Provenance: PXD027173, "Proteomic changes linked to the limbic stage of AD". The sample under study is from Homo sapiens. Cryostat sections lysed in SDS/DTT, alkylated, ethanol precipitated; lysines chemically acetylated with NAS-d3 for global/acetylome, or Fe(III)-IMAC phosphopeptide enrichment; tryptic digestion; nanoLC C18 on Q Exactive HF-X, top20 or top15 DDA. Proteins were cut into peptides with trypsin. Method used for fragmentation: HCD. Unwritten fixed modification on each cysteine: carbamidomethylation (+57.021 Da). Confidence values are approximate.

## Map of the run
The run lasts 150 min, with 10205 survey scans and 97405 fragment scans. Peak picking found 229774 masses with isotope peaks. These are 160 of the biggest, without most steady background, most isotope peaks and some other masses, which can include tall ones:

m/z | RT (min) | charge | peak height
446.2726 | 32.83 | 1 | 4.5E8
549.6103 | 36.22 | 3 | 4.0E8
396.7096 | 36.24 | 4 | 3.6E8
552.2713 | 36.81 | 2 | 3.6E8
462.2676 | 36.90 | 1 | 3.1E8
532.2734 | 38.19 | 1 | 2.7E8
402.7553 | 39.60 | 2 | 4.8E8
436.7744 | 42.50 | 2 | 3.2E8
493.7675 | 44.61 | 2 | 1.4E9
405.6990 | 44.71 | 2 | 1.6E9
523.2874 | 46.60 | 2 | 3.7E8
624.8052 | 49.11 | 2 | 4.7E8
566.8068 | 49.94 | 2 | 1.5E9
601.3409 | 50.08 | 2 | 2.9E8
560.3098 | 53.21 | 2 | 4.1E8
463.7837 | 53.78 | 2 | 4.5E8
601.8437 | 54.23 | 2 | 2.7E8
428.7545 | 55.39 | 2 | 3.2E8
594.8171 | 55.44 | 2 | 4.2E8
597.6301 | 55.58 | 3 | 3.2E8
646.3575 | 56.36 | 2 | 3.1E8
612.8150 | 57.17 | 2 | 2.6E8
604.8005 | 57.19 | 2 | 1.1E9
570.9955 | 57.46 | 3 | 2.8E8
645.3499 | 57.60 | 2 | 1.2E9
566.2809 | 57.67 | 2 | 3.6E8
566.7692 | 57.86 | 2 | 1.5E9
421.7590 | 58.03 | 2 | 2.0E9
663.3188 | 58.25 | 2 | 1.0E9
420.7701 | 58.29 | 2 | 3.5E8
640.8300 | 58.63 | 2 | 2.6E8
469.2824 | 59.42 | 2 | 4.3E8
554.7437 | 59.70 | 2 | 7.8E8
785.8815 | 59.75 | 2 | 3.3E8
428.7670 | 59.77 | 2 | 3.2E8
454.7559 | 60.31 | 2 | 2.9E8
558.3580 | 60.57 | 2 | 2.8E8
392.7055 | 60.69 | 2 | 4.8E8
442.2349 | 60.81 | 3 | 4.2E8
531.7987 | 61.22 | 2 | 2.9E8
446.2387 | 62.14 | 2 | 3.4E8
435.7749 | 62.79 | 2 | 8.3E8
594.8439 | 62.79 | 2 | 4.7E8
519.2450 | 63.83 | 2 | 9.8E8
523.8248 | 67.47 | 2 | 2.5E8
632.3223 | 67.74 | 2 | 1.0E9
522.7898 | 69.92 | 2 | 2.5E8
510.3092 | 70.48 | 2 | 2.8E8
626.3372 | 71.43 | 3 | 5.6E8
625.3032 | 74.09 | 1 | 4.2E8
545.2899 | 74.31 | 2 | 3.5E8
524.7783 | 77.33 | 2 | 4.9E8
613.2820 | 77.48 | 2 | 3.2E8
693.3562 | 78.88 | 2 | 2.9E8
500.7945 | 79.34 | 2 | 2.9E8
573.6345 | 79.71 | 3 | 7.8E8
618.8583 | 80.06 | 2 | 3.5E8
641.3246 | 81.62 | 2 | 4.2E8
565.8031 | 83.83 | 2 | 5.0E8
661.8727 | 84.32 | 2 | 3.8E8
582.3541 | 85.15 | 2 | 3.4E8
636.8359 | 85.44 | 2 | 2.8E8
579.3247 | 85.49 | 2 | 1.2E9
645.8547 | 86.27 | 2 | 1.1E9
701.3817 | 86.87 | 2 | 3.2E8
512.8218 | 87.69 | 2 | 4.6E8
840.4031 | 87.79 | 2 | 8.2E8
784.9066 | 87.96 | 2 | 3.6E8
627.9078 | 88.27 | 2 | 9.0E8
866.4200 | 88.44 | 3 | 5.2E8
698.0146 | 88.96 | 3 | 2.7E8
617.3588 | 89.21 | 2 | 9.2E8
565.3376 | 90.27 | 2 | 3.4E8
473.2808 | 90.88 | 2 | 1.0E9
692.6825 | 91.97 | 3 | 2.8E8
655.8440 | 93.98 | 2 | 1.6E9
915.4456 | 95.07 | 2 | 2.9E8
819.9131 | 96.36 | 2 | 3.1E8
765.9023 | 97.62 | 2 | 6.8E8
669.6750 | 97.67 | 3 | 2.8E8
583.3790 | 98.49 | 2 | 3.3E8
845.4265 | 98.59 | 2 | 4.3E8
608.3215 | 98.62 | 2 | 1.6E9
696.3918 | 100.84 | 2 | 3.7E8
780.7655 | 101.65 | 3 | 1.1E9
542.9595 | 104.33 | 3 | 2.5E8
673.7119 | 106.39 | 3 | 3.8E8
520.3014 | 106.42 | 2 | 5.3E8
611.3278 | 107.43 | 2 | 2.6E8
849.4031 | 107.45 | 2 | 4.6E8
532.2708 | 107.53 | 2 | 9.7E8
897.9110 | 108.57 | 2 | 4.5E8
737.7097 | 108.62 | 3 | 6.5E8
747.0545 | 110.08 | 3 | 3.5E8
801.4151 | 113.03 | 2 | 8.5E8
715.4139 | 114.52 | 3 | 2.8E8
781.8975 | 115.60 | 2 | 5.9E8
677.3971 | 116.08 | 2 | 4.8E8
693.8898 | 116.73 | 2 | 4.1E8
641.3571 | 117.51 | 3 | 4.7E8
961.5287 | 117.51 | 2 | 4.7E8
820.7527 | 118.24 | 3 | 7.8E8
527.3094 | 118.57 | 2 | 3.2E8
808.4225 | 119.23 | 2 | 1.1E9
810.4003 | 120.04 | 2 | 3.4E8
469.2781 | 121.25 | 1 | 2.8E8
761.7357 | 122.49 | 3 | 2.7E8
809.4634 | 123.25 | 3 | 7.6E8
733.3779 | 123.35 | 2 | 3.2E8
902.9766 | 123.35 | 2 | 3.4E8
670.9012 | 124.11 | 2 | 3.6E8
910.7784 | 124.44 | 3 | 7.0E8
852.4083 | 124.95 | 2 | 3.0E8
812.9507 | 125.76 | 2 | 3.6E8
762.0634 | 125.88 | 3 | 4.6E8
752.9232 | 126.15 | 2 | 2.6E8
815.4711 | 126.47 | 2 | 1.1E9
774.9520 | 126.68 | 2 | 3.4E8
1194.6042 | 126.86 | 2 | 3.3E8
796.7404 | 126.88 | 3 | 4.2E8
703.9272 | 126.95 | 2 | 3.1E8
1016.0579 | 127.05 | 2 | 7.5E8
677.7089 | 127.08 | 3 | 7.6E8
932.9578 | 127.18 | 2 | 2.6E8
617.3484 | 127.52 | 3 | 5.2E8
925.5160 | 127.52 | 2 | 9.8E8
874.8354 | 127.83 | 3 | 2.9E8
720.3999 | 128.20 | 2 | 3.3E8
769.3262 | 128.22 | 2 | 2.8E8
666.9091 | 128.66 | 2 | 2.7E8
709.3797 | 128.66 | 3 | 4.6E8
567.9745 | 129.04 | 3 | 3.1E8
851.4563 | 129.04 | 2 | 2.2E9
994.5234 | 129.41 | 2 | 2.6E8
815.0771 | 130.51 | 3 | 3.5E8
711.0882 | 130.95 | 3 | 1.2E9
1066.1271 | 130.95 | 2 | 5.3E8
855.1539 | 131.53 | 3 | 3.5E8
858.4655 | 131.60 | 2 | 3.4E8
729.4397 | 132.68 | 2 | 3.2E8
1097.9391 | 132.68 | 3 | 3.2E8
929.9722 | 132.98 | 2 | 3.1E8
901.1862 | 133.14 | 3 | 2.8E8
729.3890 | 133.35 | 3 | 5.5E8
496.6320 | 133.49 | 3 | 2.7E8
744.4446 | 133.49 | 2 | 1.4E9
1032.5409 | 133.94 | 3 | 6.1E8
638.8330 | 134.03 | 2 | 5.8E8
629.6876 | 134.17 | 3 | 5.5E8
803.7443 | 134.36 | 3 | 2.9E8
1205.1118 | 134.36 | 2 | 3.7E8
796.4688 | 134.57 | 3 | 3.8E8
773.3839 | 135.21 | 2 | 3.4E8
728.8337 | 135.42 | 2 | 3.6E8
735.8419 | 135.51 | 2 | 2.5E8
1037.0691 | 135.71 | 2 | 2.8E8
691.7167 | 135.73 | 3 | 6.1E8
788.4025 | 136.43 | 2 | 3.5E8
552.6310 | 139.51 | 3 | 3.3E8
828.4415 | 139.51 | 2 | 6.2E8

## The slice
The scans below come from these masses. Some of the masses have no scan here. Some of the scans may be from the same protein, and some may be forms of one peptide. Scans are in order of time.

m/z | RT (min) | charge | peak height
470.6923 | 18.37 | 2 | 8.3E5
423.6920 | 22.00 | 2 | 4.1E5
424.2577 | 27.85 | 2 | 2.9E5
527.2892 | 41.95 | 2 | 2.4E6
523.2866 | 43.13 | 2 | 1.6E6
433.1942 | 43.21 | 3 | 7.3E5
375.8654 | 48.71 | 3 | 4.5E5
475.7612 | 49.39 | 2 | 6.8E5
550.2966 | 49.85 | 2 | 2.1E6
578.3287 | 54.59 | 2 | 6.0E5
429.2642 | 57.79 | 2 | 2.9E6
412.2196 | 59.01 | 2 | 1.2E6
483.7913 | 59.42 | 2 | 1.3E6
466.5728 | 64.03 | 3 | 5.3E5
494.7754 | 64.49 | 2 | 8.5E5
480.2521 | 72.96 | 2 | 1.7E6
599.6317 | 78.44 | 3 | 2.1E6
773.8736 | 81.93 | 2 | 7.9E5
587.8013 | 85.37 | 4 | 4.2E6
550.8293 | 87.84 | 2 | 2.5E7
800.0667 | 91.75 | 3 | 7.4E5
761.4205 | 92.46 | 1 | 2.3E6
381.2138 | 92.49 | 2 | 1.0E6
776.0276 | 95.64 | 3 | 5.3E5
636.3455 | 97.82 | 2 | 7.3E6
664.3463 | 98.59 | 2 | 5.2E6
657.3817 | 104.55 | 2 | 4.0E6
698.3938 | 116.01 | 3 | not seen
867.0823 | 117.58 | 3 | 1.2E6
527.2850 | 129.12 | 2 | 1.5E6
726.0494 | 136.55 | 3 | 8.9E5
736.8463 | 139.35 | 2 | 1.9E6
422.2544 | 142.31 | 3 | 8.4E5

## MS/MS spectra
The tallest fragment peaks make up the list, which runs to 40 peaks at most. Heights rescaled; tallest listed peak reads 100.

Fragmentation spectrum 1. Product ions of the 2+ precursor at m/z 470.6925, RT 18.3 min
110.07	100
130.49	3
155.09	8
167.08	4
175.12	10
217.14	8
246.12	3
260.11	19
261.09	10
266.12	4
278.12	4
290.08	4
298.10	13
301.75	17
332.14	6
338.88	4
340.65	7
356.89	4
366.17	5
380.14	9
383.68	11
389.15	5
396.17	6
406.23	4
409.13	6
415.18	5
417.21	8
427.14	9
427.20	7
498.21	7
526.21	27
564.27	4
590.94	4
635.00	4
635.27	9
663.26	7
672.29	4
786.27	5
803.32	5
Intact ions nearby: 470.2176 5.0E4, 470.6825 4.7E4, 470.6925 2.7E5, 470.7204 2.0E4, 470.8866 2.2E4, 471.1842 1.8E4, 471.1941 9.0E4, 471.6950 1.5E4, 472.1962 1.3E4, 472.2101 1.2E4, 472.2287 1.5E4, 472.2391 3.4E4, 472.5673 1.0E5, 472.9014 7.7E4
What each peak is: 278.12: y2; 415.18: y3; 803.32: y6; 298.10: b2; 427.14: b3; 526.21: b4; 663.26: b5; 332.14: b5^2; 396.17: b6^2; 260.11: y2-H2O; 261.09: y2-NH3; 409.13: b3-H2O; 498.21: a4; 635.27: a5; 266.12: internal HQ; 290.08: internal CE; 389.15: internal CEV; 110.07: imm(H)
Leading candidate: HCEVHQM 99%

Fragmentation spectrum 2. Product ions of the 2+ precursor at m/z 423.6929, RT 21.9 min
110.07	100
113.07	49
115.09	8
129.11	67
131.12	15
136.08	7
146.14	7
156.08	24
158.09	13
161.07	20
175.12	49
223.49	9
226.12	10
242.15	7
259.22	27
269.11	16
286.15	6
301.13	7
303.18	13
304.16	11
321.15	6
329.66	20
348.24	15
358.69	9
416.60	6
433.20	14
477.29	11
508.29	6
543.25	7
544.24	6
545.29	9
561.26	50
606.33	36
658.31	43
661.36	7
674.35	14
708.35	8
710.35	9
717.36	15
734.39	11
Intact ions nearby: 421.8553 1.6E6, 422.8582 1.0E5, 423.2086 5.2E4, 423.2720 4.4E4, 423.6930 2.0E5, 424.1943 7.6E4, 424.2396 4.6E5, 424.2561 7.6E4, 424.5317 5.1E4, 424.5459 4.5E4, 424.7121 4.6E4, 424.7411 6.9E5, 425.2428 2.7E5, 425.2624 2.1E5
What each peak is: 175.12: y1; 304.16: y2; 433.20: y3; 561.26: y4; 658.31: y5; 329.66: y5^2; 158.09: y1-NH3; 286.15: y2-H2O; 543.25: y4-H2O; 544.24: y4-NH3; 321.15: y5-NH3^2; 161.07: a2
Leading candidate: GMPQEER 95%

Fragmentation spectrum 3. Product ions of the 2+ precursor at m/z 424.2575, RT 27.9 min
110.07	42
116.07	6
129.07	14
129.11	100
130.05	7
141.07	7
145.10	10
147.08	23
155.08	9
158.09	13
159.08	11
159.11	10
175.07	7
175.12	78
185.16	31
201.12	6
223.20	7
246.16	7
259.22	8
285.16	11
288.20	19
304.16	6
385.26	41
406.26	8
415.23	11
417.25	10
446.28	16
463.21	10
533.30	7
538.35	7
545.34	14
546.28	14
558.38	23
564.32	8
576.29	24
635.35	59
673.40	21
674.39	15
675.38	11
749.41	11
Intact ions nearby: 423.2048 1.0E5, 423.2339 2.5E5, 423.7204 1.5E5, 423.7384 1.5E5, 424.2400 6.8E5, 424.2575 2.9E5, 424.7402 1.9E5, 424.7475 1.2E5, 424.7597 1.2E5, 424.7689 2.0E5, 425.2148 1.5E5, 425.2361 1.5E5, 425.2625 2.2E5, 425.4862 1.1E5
What each peak is: 175.12: y1; 246.16: y2; 635.35: y5; 673.40: b6; 158.09: y1-NH3; 185.16: a2
Leading candidate: VLFELAR 30%

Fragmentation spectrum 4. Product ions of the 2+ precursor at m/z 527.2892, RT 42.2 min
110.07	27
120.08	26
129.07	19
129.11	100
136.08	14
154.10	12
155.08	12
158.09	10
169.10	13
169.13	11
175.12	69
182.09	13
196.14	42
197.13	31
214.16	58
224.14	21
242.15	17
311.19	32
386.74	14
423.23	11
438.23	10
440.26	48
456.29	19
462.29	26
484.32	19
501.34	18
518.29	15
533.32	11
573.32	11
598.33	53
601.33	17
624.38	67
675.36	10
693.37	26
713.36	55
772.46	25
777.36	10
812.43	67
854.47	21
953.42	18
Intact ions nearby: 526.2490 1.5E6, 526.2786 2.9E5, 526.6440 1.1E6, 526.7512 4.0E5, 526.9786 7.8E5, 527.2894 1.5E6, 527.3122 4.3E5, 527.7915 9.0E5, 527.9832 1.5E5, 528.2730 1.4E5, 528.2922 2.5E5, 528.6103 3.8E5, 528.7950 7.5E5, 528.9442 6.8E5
What each peak is: 175.12: y1; 456.29: y4; 624.38: y6; 854.47: y8; 158.09: y1-NH3; 182.09: b2-H2O; 518.29: precursor-H2O^2
Leading candidate: QATEPAPALR 85%

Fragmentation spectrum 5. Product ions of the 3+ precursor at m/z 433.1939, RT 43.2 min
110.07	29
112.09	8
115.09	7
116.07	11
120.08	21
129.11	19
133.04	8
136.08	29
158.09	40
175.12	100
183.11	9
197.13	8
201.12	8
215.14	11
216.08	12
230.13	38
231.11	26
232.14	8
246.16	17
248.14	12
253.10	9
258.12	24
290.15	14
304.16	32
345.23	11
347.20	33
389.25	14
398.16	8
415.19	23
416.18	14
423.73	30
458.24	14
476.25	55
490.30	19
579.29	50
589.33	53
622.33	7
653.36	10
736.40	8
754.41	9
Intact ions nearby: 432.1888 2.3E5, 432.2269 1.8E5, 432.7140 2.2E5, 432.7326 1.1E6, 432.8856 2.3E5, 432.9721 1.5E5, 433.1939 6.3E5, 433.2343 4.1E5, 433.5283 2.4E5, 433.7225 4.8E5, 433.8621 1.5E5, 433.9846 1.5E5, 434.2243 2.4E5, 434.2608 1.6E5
What each peak is: 175.12: y1; 389.25: y3; 490.30: y4; 653.36: y5; 754.41: y6; 158.09: y1-NH3; 736.40: y6-H2O; 133.04: a1; 110.07: imm(H); 112.09: imm(R-NH3); 136.08: imm(Y)
Leading candidate: CMDHTYTTIR 99%

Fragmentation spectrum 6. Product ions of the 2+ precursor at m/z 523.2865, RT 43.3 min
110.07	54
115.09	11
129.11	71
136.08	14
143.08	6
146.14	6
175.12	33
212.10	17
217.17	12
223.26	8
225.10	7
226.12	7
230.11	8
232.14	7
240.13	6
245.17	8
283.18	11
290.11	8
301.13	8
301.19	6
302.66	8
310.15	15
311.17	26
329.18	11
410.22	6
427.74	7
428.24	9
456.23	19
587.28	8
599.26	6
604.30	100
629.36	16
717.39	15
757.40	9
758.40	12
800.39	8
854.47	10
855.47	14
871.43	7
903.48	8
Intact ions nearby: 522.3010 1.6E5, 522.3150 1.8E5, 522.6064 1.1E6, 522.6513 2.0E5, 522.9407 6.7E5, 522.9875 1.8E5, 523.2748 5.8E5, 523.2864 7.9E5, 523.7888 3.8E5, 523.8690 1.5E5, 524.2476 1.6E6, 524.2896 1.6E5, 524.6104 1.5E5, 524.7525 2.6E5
What each peak is: 175.12: y1; 604.30: y6; 302.66: y6^2; 717.39: y7; 903.48: y9; 143.08: b2; 230.11: b3; 329.18: b4; 587.28: y6-NH3; 212.10: b3-H2O; 311.17: b4-H2O; 115.09: a2; 301.19: a4
Leading candidate: AASVIPGSTSR 99%

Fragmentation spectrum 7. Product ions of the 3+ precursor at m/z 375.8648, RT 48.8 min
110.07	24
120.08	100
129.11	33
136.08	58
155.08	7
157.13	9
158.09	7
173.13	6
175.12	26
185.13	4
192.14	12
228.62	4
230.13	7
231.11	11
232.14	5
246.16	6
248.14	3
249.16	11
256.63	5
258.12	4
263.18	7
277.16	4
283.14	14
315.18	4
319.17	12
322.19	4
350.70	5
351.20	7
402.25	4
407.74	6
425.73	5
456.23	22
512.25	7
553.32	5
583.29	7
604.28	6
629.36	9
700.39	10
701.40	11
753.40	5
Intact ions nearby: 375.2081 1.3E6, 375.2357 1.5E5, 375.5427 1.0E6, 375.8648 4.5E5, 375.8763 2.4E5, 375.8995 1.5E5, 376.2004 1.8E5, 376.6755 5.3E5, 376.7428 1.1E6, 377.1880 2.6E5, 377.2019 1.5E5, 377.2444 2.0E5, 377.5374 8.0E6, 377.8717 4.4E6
What each peak is: 175.12: y1; 246.16: y2; 512.25: y4; 256.63: y4^2; 583.29: y5; 753.40: y7; 425.73: y8^2; 158.09: y1-NH3; 283.14: y5-H2O^2; 258.12: b2-H2O; 248.14: a2; 155.08: internal PG; 157.13: internal LA-CO; 185.13: internal LA; 322.19: internal LAH; 110.07: imm(H); 120.08: imm(F)
Leading candidate: QFPGLAHEAR 99%

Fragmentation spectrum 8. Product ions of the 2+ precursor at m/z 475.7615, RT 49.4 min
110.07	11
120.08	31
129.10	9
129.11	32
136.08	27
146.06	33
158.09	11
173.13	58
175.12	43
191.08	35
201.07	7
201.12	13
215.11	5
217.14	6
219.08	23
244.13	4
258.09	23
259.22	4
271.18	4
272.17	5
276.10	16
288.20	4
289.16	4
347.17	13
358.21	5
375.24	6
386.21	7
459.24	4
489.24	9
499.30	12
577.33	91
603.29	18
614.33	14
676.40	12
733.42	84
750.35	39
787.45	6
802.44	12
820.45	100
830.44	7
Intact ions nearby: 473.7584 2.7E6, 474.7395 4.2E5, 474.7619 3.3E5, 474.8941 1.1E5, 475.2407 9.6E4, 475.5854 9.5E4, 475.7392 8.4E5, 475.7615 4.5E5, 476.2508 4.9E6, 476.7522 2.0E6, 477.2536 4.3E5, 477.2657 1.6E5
What each peak is: 175.12: y1; 499.30: b5; 158.09: y1-NH3; 215.11: y2-NH3; 136.08: imm(Y)
Leading candidate: ARTVAGYGR 40%; else RASALYGGR 20%

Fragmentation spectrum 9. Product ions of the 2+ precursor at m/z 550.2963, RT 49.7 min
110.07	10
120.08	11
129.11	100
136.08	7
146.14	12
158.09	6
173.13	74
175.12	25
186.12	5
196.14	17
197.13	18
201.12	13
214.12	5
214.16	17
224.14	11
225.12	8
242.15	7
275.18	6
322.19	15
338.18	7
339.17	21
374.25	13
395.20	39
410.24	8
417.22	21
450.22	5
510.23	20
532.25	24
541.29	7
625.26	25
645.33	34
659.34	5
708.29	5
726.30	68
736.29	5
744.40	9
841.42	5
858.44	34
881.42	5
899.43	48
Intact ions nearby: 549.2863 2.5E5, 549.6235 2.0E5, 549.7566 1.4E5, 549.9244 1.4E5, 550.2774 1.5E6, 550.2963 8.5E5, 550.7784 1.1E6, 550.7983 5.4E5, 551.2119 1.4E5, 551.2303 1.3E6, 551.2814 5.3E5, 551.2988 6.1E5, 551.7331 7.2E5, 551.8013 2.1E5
What each peak is: 175.12: y1; 417.22: y3; 532.25: y4; 645.33: y5; 744.40: y6; 858.44: y7; 242.15: b2; 158.09: y1-NH3; 841.42: y7-NH3; 224.14: b2-H2O; 225.12: b2-NH3; 338.18: b3-H2O; 339.17: b3-NH3; 214.16: a2; 541.29: precursor-H2O^2
Leading candidate: QLNVIDNQR 99%

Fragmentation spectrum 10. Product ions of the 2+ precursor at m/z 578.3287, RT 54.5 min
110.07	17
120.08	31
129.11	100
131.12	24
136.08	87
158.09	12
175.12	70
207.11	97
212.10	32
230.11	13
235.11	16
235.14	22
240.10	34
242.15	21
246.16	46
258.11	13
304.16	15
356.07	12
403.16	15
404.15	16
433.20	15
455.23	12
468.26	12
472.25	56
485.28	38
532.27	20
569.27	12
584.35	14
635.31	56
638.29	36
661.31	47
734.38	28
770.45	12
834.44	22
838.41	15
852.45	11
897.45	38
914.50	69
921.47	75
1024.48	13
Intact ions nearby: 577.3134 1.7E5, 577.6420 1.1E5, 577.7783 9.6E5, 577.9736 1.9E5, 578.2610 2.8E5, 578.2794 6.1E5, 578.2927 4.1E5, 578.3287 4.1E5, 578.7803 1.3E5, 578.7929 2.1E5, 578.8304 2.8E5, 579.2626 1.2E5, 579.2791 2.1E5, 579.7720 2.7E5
What each peak is: 175.12: y1; 485.28: y4; 584.35: y5; 770.45: y7; 914.50: y9; 242.15: b2; 158.09: y1-NH3; 468.26: y4-NH3; 455.23: b5-H2O
Leading candidate: LQGSSVVPVNR 99%
Probably mixed in: QEYVYPEAR, 2+, precursor 577.78. Ions: 246.16: y2; 258.11: b2; 472.25: y4; 635.31: y5; 734.38: y6; 897.45: y7

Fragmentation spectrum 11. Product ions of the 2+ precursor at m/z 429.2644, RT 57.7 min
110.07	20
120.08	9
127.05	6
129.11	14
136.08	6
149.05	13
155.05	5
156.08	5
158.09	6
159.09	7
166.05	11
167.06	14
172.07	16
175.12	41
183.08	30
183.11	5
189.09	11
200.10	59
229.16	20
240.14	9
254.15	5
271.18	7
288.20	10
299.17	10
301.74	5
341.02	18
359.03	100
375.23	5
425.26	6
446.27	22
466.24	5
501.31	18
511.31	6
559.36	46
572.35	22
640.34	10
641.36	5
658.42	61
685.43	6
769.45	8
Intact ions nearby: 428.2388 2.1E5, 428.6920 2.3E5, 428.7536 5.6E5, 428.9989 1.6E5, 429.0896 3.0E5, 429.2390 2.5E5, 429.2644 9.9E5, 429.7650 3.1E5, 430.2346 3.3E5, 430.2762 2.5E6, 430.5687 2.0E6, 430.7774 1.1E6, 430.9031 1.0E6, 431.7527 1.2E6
What each peak is: 175.12: y1; 288.20: y2; 375.23: y3; 446.27: y4; 559.36: y5; 658.42: y6; 200.10: b2; 299.17: b3; 158.09: y1-NH3; 769.45: y7-NH3; 183.08: b2-NH3; 271.18: a3
Leading candidate: AQVLASLR 99%

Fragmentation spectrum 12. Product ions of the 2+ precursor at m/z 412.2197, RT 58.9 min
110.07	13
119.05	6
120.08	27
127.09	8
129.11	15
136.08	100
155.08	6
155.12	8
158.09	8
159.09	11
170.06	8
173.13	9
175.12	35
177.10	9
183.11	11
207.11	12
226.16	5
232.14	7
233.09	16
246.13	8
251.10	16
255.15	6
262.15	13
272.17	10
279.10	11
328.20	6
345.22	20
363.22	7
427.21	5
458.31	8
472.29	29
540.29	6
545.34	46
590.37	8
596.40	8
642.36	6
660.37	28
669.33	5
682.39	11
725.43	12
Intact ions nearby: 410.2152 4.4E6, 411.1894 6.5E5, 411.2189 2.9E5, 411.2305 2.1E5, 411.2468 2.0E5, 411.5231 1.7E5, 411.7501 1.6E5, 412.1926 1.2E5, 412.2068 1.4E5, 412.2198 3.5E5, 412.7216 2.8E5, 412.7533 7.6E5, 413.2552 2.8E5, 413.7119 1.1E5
What each peak is: 175.12: y1; 232.14: y2; 345.22: y3; 458.31: y4; 545.34: y5; 660.37: y6; 279.10: b2; 158.09: y1-NH3; 328.20: y3-NH3; 642.36: y6-H2O; 251.10: a2; 136.08: imm(Y)
Leading candidate: YDSLLGR 99%

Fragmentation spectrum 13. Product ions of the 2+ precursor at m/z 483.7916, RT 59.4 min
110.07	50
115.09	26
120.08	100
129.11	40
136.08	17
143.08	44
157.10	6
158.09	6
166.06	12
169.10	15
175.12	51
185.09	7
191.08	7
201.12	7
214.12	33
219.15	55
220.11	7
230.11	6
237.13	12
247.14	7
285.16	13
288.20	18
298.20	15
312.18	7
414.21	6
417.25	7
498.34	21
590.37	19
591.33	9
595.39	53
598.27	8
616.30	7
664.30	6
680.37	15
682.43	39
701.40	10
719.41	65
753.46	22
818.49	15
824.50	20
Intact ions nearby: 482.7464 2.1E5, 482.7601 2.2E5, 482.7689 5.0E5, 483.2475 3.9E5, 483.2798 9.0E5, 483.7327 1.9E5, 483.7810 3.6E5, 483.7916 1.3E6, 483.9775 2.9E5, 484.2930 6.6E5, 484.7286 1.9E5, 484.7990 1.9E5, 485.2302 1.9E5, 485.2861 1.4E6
What each peak is: 175.12: y1; 288.20: y2; 498.34: y4; 595.39: y5; 298.20: y5^2; 682.43: y6; 753.46: y7; 824.50: y8; 143.08: b2; 214.12: b3; 158.09: y1-NH3; 115.09: a2; 230.11: internal AAS
Leading candidate: AAAASPPLLR 99%

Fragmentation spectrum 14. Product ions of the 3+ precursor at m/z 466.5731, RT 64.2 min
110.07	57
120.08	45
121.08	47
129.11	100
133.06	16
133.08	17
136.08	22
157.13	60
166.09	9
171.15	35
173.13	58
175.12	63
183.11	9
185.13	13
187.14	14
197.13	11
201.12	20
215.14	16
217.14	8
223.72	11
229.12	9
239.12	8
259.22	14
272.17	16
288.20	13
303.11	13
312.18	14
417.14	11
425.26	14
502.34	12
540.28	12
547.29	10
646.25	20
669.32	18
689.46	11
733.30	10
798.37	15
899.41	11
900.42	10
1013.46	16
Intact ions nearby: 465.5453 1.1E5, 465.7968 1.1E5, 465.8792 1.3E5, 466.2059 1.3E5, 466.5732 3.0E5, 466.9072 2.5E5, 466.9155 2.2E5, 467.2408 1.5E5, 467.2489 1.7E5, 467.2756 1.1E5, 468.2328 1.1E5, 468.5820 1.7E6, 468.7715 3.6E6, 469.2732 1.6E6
What each peak is: 175.12: y1; 312.18: y2; 425.26: y3; 540.28: y4; 669.32: y5; 798.37: y6; 899.41: y7; 1013.46: y8; 185.13: b2; 157.13: a2; 110.07: imm(H)
Leading candidate: ALSLNTEEDIHR 99%

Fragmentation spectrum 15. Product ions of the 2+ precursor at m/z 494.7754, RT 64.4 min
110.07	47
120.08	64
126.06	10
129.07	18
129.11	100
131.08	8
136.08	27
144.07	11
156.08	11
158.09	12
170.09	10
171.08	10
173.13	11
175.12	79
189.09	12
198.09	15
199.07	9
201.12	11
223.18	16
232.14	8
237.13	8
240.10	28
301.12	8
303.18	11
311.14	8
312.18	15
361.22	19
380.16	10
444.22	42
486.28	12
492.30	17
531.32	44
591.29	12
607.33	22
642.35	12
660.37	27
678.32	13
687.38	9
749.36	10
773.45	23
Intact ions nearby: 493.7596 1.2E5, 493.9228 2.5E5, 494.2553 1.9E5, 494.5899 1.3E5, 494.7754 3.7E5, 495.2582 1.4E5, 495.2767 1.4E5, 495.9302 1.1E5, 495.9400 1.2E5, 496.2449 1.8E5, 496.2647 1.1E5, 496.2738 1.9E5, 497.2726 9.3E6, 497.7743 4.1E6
What each peak is: 175.12: y1; 361.22: y3; 531.32: y5; 660.37: y6; 773.45: y7; 158.09: y1-NH3; 642.35: y6-H2O; 198.09: b2-H2O; 199.07: b2-NH3
Leading candidate: QSLEGLSVR 95%

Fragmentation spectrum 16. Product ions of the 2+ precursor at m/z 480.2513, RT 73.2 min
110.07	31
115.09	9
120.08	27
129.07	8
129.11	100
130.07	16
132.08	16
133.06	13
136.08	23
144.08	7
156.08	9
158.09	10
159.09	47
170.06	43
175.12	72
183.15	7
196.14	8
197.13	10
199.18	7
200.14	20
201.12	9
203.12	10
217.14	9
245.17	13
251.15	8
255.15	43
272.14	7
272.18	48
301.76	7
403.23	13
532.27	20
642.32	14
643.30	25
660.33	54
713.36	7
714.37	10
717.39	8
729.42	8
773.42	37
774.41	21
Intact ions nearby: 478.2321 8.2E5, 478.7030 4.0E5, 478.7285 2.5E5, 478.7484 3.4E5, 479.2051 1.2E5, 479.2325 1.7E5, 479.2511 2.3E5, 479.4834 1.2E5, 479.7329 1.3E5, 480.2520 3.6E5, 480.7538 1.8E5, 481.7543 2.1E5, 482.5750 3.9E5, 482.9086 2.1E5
What each peak is: 175.12: y1; 403.23: y3; 532.27: y4; 660.33: y5; 773.42: y6; 158.09: y1-NH3; 642.32: y5-H2O; 643.30: y5-NH3; 272.18: a2; 159.09: imm(W)
Leading candidate: WLQEIDR 99%

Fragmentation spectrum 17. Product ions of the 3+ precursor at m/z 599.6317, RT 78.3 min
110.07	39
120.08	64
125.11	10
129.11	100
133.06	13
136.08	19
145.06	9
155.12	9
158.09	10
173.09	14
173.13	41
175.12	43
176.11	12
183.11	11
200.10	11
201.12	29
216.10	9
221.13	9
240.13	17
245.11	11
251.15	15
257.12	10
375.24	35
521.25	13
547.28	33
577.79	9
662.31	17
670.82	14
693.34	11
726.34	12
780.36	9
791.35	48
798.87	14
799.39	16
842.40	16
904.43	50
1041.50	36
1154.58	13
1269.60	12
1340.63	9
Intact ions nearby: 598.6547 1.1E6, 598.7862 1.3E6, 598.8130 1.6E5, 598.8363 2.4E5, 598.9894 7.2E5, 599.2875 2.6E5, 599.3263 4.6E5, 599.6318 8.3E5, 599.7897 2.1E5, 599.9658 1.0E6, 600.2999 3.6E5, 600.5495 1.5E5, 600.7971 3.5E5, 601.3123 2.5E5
What each peak is: 175.12: y1; 375.24: y3; 547.28: y5; 662.31: y6; 791.35: y7; 904.43: y8; 1041.50: y9; 521.25: y9^2; 1154.58: y10; 577.79: y10^2; 1269.60: y11; 670.82: y12^2; 798.87: y15^2; 842.40: y16^2; 201.12: b2; 158.09: y1-NH3; 726.34: y13-NH3^2; 183.11: b2-H2O; 240.13: b3-H2O; 173.13: a2; 145.06: internal SG; 200.10: internal AQ; 216.10: internal SGA; 251.15: internal LH; 257.12: internal GAQ; 110.07: imm(H)
Leading candidate: LSGAQADLHIEDGDSIR 99%

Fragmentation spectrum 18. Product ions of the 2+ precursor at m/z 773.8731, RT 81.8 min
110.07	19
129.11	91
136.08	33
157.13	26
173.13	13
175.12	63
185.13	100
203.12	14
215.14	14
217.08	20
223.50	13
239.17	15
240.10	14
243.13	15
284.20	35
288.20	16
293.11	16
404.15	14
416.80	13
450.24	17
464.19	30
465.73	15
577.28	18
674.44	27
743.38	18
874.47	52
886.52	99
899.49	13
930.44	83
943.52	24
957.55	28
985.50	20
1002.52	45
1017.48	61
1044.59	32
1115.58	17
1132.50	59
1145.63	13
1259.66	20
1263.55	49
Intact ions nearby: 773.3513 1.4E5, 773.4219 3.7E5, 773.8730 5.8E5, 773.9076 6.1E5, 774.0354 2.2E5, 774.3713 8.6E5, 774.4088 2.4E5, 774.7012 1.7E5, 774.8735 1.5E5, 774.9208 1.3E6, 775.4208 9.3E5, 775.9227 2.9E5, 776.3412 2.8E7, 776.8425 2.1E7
What each peak is: 175.12: y1; 464.19: y3; 577.28: y4; 930.44: y7; 465.73: y7^2; 1017.48: y8; 1132.50: y9; 1263.55: y10; 185.13: b2; 284.20: b3; 157.13: a2
Leading candidate: LAVMDSPQQICER 99%

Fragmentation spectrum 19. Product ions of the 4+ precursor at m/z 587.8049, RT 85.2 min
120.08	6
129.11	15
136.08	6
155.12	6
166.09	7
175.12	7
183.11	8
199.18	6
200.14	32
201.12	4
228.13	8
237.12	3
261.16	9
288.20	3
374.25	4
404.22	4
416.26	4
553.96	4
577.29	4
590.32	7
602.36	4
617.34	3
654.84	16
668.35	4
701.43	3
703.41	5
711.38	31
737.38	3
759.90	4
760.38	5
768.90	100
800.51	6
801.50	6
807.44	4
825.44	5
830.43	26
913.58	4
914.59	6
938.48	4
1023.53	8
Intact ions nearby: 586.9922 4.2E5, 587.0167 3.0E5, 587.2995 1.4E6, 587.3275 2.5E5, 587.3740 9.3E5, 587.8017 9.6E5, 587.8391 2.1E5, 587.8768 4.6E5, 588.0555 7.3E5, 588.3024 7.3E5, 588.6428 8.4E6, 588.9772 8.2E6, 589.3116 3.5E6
What each peak is: 175.12: y1; 288.20: y2; 602.36: y6; 703.41: y7; 199.18: a2; 136.08: imm(Y)
Leading candidate: LLYAVNTHCHADHITGSGLLR 60%

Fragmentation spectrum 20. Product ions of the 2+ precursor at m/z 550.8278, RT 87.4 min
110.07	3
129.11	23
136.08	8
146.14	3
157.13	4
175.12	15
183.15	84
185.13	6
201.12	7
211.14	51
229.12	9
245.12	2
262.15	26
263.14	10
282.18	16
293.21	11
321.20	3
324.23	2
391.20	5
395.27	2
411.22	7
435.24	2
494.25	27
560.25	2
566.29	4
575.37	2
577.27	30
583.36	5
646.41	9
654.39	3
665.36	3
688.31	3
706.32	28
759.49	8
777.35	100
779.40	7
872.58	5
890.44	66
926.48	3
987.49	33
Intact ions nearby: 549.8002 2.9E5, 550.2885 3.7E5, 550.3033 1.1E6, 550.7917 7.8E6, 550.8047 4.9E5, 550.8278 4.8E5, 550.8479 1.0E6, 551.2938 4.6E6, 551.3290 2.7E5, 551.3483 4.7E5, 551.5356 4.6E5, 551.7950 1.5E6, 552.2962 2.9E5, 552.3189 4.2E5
What each peak is: 175.12: y1; 583.36: y5; 654.39: y6; 185.13: b2; 157.13: a2; 136.08: imm(Y)
Leading candidate: LAYVAPTIPR 60%
Probably mixed in: IPLAEWESR, 2+, precursor 550.79. Ions: 211.14: b2; 262.15: y2; 324.23: b3; 391.20: y3; 395.27: b4; 577.27: y4; 706.32: y5; 777.35: y6; 890.44: y7; 987.49: y8

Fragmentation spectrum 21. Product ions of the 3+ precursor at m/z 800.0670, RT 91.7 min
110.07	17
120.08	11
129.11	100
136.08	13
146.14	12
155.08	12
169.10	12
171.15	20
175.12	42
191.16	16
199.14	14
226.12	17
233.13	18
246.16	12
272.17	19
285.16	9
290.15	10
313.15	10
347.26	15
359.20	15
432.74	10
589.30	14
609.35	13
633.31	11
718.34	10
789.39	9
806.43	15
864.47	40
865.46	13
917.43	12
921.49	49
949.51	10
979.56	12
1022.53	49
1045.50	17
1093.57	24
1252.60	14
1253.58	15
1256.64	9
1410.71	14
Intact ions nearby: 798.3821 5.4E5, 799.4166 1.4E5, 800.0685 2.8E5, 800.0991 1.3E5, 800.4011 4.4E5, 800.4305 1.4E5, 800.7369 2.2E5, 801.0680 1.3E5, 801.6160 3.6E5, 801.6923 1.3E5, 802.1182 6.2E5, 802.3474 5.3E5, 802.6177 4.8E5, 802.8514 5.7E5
What each peak is: 175.12: y1; 272.17: y2; 359.20: y3; 609.35: y5; 864.47: y8; 432.74: y8^2; 921.49: y9; 1022.53: y10; 1093.57: y11; 1256.64: y12; 1410.71: y14; 169.10: b2; 226.12: b3; 313.15: b4; 589.30: b6; 718.34: b7; 789.39: b8; 917.43: b9; 1045.50: b11; 155.08: internal GP; 110.07: imm(H); 136.08: imm(Y)
Leading candidate: PAGSYLEAQAGPYATGPASHISPR 99%

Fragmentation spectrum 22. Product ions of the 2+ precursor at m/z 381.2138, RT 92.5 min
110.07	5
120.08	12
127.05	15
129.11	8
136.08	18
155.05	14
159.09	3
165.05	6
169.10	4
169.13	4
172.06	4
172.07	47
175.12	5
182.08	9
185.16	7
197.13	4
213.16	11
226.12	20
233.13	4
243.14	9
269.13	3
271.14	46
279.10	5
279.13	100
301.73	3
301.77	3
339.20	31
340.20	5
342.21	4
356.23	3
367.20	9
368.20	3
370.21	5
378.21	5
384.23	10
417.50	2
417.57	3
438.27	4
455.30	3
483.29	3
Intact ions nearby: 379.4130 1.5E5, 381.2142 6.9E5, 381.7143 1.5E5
What each peak is: 182.08: y1; 279.13: y2; 378.21: y3; 172.07: b2; 271.14: b3; 384.23: b4; 483.29: b5; 155.05: b2-NH3; 367.20: b4-NH3; 243.14: a3; 356.23: a4; 455.30: a5; 169.13: internal VP-CO; 185.16: internal VI-CO; 197.13: internal VP; 213.16: internal VI; 136.08: imm(Y)
Leading candidate: GNVIVPY 95%

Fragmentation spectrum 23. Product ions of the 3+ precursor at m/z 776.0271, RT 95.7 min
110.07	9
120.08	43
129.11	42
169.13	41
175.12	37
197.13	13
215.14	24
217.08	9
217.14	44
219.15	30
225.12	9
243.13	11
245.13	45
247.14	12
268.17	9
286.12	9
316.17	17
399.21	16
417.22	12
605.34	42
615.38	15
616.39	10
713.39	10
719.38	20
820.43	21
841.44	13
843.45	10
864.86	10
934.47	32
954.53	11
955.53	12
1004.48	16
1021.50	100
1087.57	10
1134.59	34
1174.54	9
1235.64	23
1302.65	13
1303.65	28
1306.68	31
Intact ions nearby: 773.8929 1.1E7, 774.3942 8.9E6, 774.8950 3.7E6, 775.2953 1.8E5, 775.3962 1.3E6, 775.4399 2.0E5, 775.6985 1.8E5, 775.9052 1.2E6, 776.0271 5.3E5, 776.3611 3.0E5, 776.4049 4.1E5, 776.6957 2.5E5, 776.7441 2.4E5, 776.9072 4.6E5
What each peak is: nothing assigned
Leading candidate: no reliable match

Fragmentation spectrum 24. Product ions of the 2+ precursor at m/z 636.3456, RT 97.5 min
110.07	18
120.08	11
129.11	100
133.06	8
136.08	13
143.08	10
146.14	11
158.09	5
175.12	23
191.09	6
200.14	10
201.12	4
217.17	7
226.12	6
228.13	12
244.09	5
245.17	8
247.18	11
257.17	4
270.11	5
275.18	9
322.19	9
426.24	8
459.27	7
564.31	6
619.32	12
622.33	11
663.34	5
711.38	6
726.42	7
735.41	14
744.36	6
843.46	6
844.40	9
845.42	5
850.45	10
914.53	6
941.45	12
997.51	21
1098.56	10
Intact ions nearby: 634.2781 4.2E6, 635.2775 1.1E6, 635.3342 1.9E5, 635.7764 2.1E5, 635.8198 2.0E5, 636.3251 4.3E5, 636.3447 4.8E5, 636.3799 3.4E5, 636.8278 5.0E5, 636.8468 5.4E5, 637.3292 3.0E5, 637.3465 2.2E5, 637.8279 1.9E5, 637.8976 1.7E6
What each peak is: nothing assigned
Leading candidate: no confident match

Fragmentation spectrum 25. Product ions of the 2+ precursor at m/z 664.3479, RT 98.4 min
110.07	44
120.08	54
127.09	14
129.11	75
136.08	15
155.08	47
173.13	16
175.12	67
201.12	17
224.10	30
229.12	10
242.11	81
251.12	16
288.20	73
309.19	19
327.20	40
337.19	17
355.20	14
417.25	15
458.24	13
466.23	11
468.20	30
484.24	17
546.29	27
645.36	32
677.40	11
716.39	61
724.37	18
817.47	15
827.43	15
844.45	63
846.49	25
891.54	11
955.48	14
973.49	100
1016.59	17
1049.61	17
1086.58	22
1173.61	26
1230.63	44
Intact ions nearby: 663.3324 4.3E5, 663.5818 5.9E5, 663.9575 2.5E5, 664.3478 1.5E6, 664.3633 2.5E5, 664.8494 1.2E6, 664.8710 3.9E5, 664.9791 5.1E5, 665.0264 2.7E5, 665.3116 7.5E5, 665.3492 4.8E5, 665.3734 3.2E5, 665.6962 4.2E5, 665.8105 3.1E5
What each peak is: 175.12: y1; 288.20: y2; 417.25: y3; 546.29: y4; 645.36: y5; 716.39: y6; 844.45: y7; 973.49: y8; 1086.58: y9; 1173.61: y10; 1230.63: y11; 155.08: b2; 242.11: b3; 355.20: b4; 484.24: b5; 827.43: y7-NH3; 955.48: y8-H2O; 224.10: b3-H2O; 337.19: b4-H2O; 466.23: b5-H2O; 127.09: a2; 327.20: a4; 173.13: internal SI-CO; 201.12: internal SI; 229.12: internal VE
Leading candidate: PGSIEQAVEEIR 99%

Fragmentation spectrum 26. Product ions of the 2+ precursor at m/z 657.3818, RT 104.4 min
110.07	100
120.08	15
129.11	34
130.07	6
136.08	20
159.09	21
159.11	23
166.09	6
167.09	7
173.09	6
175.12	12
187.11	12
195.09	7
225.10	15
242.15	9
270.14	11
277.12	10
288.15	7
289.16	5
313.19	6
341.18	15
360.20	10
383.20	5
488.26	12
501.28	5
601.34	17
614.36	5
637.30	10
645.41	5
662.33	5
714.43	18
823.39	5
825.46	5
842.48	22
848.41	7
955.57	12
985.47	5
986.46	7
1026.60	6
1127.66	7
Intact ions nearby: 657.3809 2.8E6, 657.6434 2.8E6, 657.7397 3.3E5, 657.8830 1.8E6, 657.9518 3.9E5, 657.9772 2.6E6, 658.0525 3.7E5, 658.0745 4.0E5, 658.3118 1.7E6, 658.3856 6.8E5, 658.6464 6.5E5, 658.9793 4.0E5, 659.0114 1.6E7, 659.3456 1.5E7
What each peak is: 175.12: y1; 289.16: y2; 360.20: y3; 488.26: y4; 601.34: y5; 714.43: y6; 842.48: y7; 955.57: y8; 1026.60: y9; 1127.66: y10; 187.11: b2; 288.15: b3; 825.46: y7-NH3; 270.14: b3-H2O; 341.18: b4-H2O; 159.11: a2; 313.19: internal ALQ
Leading candidate: SVTALQLLQANR 99%

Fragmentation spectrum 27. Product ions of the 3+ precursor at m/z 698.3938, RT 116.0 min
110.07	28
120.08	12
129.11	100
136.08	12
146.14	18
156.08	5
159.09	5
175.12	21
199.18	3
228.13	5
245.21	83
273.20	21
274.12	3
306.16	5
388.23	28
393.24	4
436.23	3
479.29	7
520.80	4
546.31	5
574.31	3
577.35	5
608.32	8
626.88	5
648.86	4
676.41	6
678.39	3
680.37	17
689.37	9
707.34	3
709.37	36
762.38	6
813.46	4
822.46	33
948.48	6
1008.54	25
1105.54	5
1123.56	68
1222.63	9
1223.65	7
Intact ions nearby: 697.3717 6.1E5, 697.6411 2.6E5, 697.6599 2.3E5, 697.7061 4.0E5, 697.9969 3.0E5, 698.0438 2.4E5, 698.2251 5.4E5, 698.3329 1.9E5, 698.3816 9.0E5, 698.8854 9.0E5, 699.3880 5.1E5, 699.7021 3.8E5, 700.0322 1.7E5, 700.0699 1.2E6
What each peak is: nothing assigned
Leading candidate: no peptide assigned

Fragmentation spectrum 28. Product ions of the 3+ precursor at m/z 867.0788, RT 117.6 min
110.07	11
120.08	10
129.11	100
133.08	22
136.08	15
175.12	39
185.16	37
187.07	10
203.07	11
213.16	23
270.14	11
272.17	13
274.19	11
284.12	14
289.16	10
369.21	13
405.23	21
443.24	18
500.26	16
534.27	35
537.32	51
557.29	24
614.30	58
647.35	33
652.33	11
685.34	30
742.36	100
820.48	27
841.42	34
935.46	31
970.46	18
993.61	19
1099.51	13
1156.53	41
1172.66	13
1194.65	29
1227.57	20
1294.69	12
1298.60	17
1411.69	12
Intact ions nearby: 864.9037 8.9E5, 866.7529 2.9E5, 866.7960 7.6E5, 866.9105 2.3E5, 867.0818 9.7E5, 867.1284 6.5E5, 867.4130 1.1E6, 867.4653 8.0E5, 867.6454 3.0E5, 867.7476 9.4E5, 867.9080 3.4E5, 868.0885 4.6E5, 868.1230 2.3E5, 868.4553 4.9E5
What each peak is: 175.12: y1; 289.16: y3; 443.24: y5; 500.26: y6; 614.30: y8; 685.34: y9; 742.36: y10; 841.42: y11; 970.46: y12; 1099.51: y13; 1156.53: y14; 1227.57: y15; 1298.60: y16; 1411.69: y17; 203.07: b2; 284.12: b3-H2O; 185.16: internal VL-CO; 187.07: internal GE; 213.16: internal VL; 270.14: internal PTA; 369.21: internal PTAV
Leading candidate: DSVDSAGTSPTAVLAAGEEVGAGGGPGGGR 99%

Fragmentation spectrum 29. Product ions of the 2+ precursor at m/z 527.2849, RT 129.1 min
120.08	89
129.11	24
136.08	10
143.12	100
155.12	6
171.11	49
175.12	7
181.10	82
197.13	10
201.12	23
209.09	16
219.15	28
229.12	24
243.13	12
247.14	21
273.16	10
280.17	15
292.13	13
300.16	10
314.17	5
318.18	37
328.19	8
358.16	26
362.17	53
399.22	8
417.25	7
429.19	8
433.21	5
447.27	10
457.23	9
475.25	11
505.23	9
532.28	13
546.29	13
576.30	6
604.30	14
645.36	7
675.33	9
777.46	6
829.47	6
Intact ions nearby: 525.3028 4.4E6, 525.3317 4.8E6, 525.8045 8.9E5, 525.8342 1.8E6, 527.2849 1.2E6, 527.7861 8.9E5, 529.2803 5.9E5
What each peak is: nothing assigned
Leading candidate: none found

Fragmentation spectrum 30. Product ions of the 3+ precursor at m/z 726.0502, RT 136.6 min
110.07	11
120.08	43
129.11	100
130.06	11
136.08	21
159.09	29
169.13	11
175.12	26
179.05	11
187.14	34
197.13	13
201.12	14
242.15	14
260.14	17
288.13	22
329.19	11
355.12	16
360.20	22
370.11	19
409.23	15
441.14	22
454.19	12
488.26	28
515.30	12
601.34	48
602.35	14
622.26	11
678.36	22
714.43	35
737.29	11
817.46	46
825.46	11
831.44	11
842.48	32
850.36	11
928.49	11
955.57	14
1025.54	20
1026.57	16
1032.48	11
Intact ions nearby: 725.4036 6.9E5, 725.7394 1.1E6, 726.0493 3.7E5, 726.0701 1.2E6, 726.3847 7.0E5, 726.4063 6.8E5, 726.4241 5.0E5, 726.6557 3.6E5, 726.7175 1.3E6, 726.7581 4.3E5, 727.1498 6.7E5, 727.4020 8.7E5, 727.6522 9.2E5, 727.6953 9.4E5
Relative to scan 26, the neutral mass is about 862.38 Da heavier. Shared peaks include scan 26's y1, y3, y4, y5, y6, y7 and y8.
What each peak is: 175.12: y1; 360.20: y3; 488.26: y4; 601.34: y5; 714.43: y6; 842.48: y7; 955.57: y8; 288.13: b2; 825.46: y7-NH3; 260.14: a2; 120.08: imm(F); 159.09: imm(W)
Leading candidate: TWWNQFSVTALQLLQANR 90%

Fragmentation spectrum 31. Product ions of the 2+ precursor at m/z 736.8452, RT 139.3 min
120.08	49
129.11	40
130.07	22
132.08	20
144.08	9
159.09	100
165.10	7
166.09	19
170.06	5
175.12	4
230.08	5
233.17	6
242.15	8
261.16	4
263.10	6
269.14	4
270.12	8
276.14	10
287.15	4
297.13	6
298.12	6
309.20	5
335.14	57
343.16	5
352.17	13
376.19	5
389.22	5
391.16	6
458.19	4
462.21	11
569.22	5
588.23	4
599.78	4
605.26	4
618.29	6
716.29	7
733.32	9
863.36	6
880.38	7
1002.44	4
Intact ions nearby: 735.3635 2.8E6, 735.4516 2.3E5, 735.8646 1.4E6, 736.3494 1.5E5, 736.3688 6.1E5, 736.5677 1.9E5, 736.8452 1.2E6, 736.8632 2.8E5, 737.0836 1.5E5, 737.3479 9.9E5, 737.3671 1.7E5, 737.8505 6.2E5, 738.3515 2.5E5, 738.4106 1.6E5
What each peak is: 166.09: y1; 352.17: y2; 276.14: b2; 391.16: b3; 618.29: b5; 733.32: b6; 880.38: b7; 462.21: y3-H2O; 716.29: b6-NH3; 863.36: b7-NH3; 230.08: internal DN; 233.17: internal FI-CO; 242.15: internal IQ; 261.16: internal FI; 263.10: internal DF; 343.16: internal DNL; 376.19: internal LDF; 458.19: internal DNLD; 120.08: imm(F); 159.09: imm(W)
Leading candidate: FQDNLDFIQWF 99%

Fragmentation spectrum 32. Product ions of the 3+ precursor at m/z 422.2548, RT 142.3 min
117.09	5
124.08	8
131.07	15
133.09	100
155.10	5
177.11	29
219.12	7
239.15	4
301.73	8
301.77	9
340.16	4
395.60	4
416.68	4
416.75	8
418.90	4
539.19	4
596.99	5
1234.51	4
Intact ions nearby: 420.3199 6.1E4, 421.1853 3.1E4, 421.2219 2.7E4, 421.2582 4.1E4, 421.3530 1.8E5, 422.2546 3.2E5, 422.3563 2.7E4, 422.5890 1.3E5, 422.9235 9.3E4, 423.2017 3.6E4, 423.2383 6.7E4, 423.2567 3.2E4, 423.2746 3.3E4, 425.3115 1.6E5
What each peak is: nothing assigned
Leading candidate: unidentified

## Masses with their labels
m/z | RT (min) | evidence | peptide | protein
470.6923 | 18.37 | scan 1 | HCEVHQM | ENPP6
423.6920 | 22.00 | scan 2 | GMPQEER | DDX39B
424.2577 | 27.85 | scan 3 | VLFELAR (only a guess) | KATNAL2, if the peptide is right
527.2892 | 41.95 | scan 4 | QATEPAPALR | POMGNT2
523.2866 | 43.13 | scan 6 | AASVIPGSTSR | CAMKK1
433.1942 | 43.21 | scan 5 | CMDHTYTTIR | RAPGEF4
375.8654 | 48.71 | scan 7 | QFPGLAHEAR | POMGNT2
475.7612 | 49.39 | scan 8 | ARTVAGYGR (only a guess) | -
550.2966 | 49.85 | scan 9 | QLNVIDNQR | RAPGEF4
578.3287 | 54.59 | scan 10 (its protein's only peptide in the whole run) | LQGSSVVPVNR | NUDT18 (rests on one peptide)
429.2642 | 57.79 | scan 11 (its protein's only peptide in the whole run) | AQVLASLR | PDE4B (or a close relative) (rests on one peptide)
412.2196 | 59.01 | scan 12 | YDSLLGR | PPP1R12A
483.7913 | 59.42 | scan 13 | AAAASPPLLR | VAT1
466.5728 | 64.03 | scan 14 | ALSLNTEEDIHR | SERPINB9
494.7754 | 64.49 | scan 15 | QSLEGLSVR | CLPTM1
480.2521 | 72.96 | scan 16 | WLQEIDR | RAB1A (or a close relative)
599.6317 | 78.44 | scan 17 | LSGAQADLHIEDGDSIR | ETHE1
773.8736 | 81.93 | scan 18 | LAVMDSPQQICER | PSMD5
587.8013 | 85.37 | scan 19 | LLYAVNTHCHADHITGSGLLR (uncertain) | ETHE1, if the peptide is right
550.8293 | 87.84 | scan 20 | LAYVAPTIPR (uncertain) | PPP1R12A, if the peptide is right
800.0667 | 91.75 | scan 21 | PAGSYLEAQAGPYATGPASHISPR | CAMKK1
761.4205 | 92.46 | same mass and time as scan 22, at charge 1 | GNVIVPY | SLC8A1
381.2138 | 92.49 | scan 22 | GNVIVPY | SLC8A1
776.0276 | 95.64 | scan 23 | unknown | -
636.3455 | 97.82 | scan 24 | unknown | -
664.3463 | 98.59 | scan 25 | PGSIEQAVEEIR | TPRG1L
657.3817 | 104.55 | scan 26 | SVTALQLLQANR | VAT1
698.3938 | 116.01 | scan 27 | unknown | -
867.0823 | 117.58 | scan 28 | DSVDSAGTSPTAVLAAGEEVGAGGGPGGGR | TPRG1L
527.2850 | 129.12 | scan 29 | unknown | -
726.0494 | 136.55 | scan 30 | TWWNQFSVTALQLLQANR | VAT1
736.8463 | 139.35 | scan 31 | FQDNLDFIQWF | MAPRE2
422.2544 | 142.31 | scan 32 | unknown | -

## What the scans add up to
- Scans 4 and 7: 2 peptides of Protein O-linked-mannose beta-1,4-N-acetylglucosaminyltransferase 2 (POMGNT2, Q8NAT1). These scans cover residues 41-50 and 181-190 of its 580 residues.
- Scans 5 and 9: 2 peptides of Rap guanine nucleotide exchange factor 4 (RAPGEF4, Q8WZA2). These scans cover residues 676-685 and 989-997 of its 1011 residues.
- Scans 6 and 21: 2 peptides of Calcium/calmodulin-dependent protein kinase kinase 1 (CAMKK1, Q8N5S9). These scans cover residues 50-60 and 79-102 of its 505 residues.
- Scans 13, 26 and 30: 3 peptides of Synaptic vesicle membrane protein VAT-1 homolog (VAT1, Q99536). These scans cover residues 40-49 and 304-321 of its 393 residues.
- Scans 25 and 28: 2 peptides of Tumor protein p63-regulated gene 1-like protein (TPRG1L, Q5T0D9). These scans cover residues 6-35 and 68-79 of its 272 residues.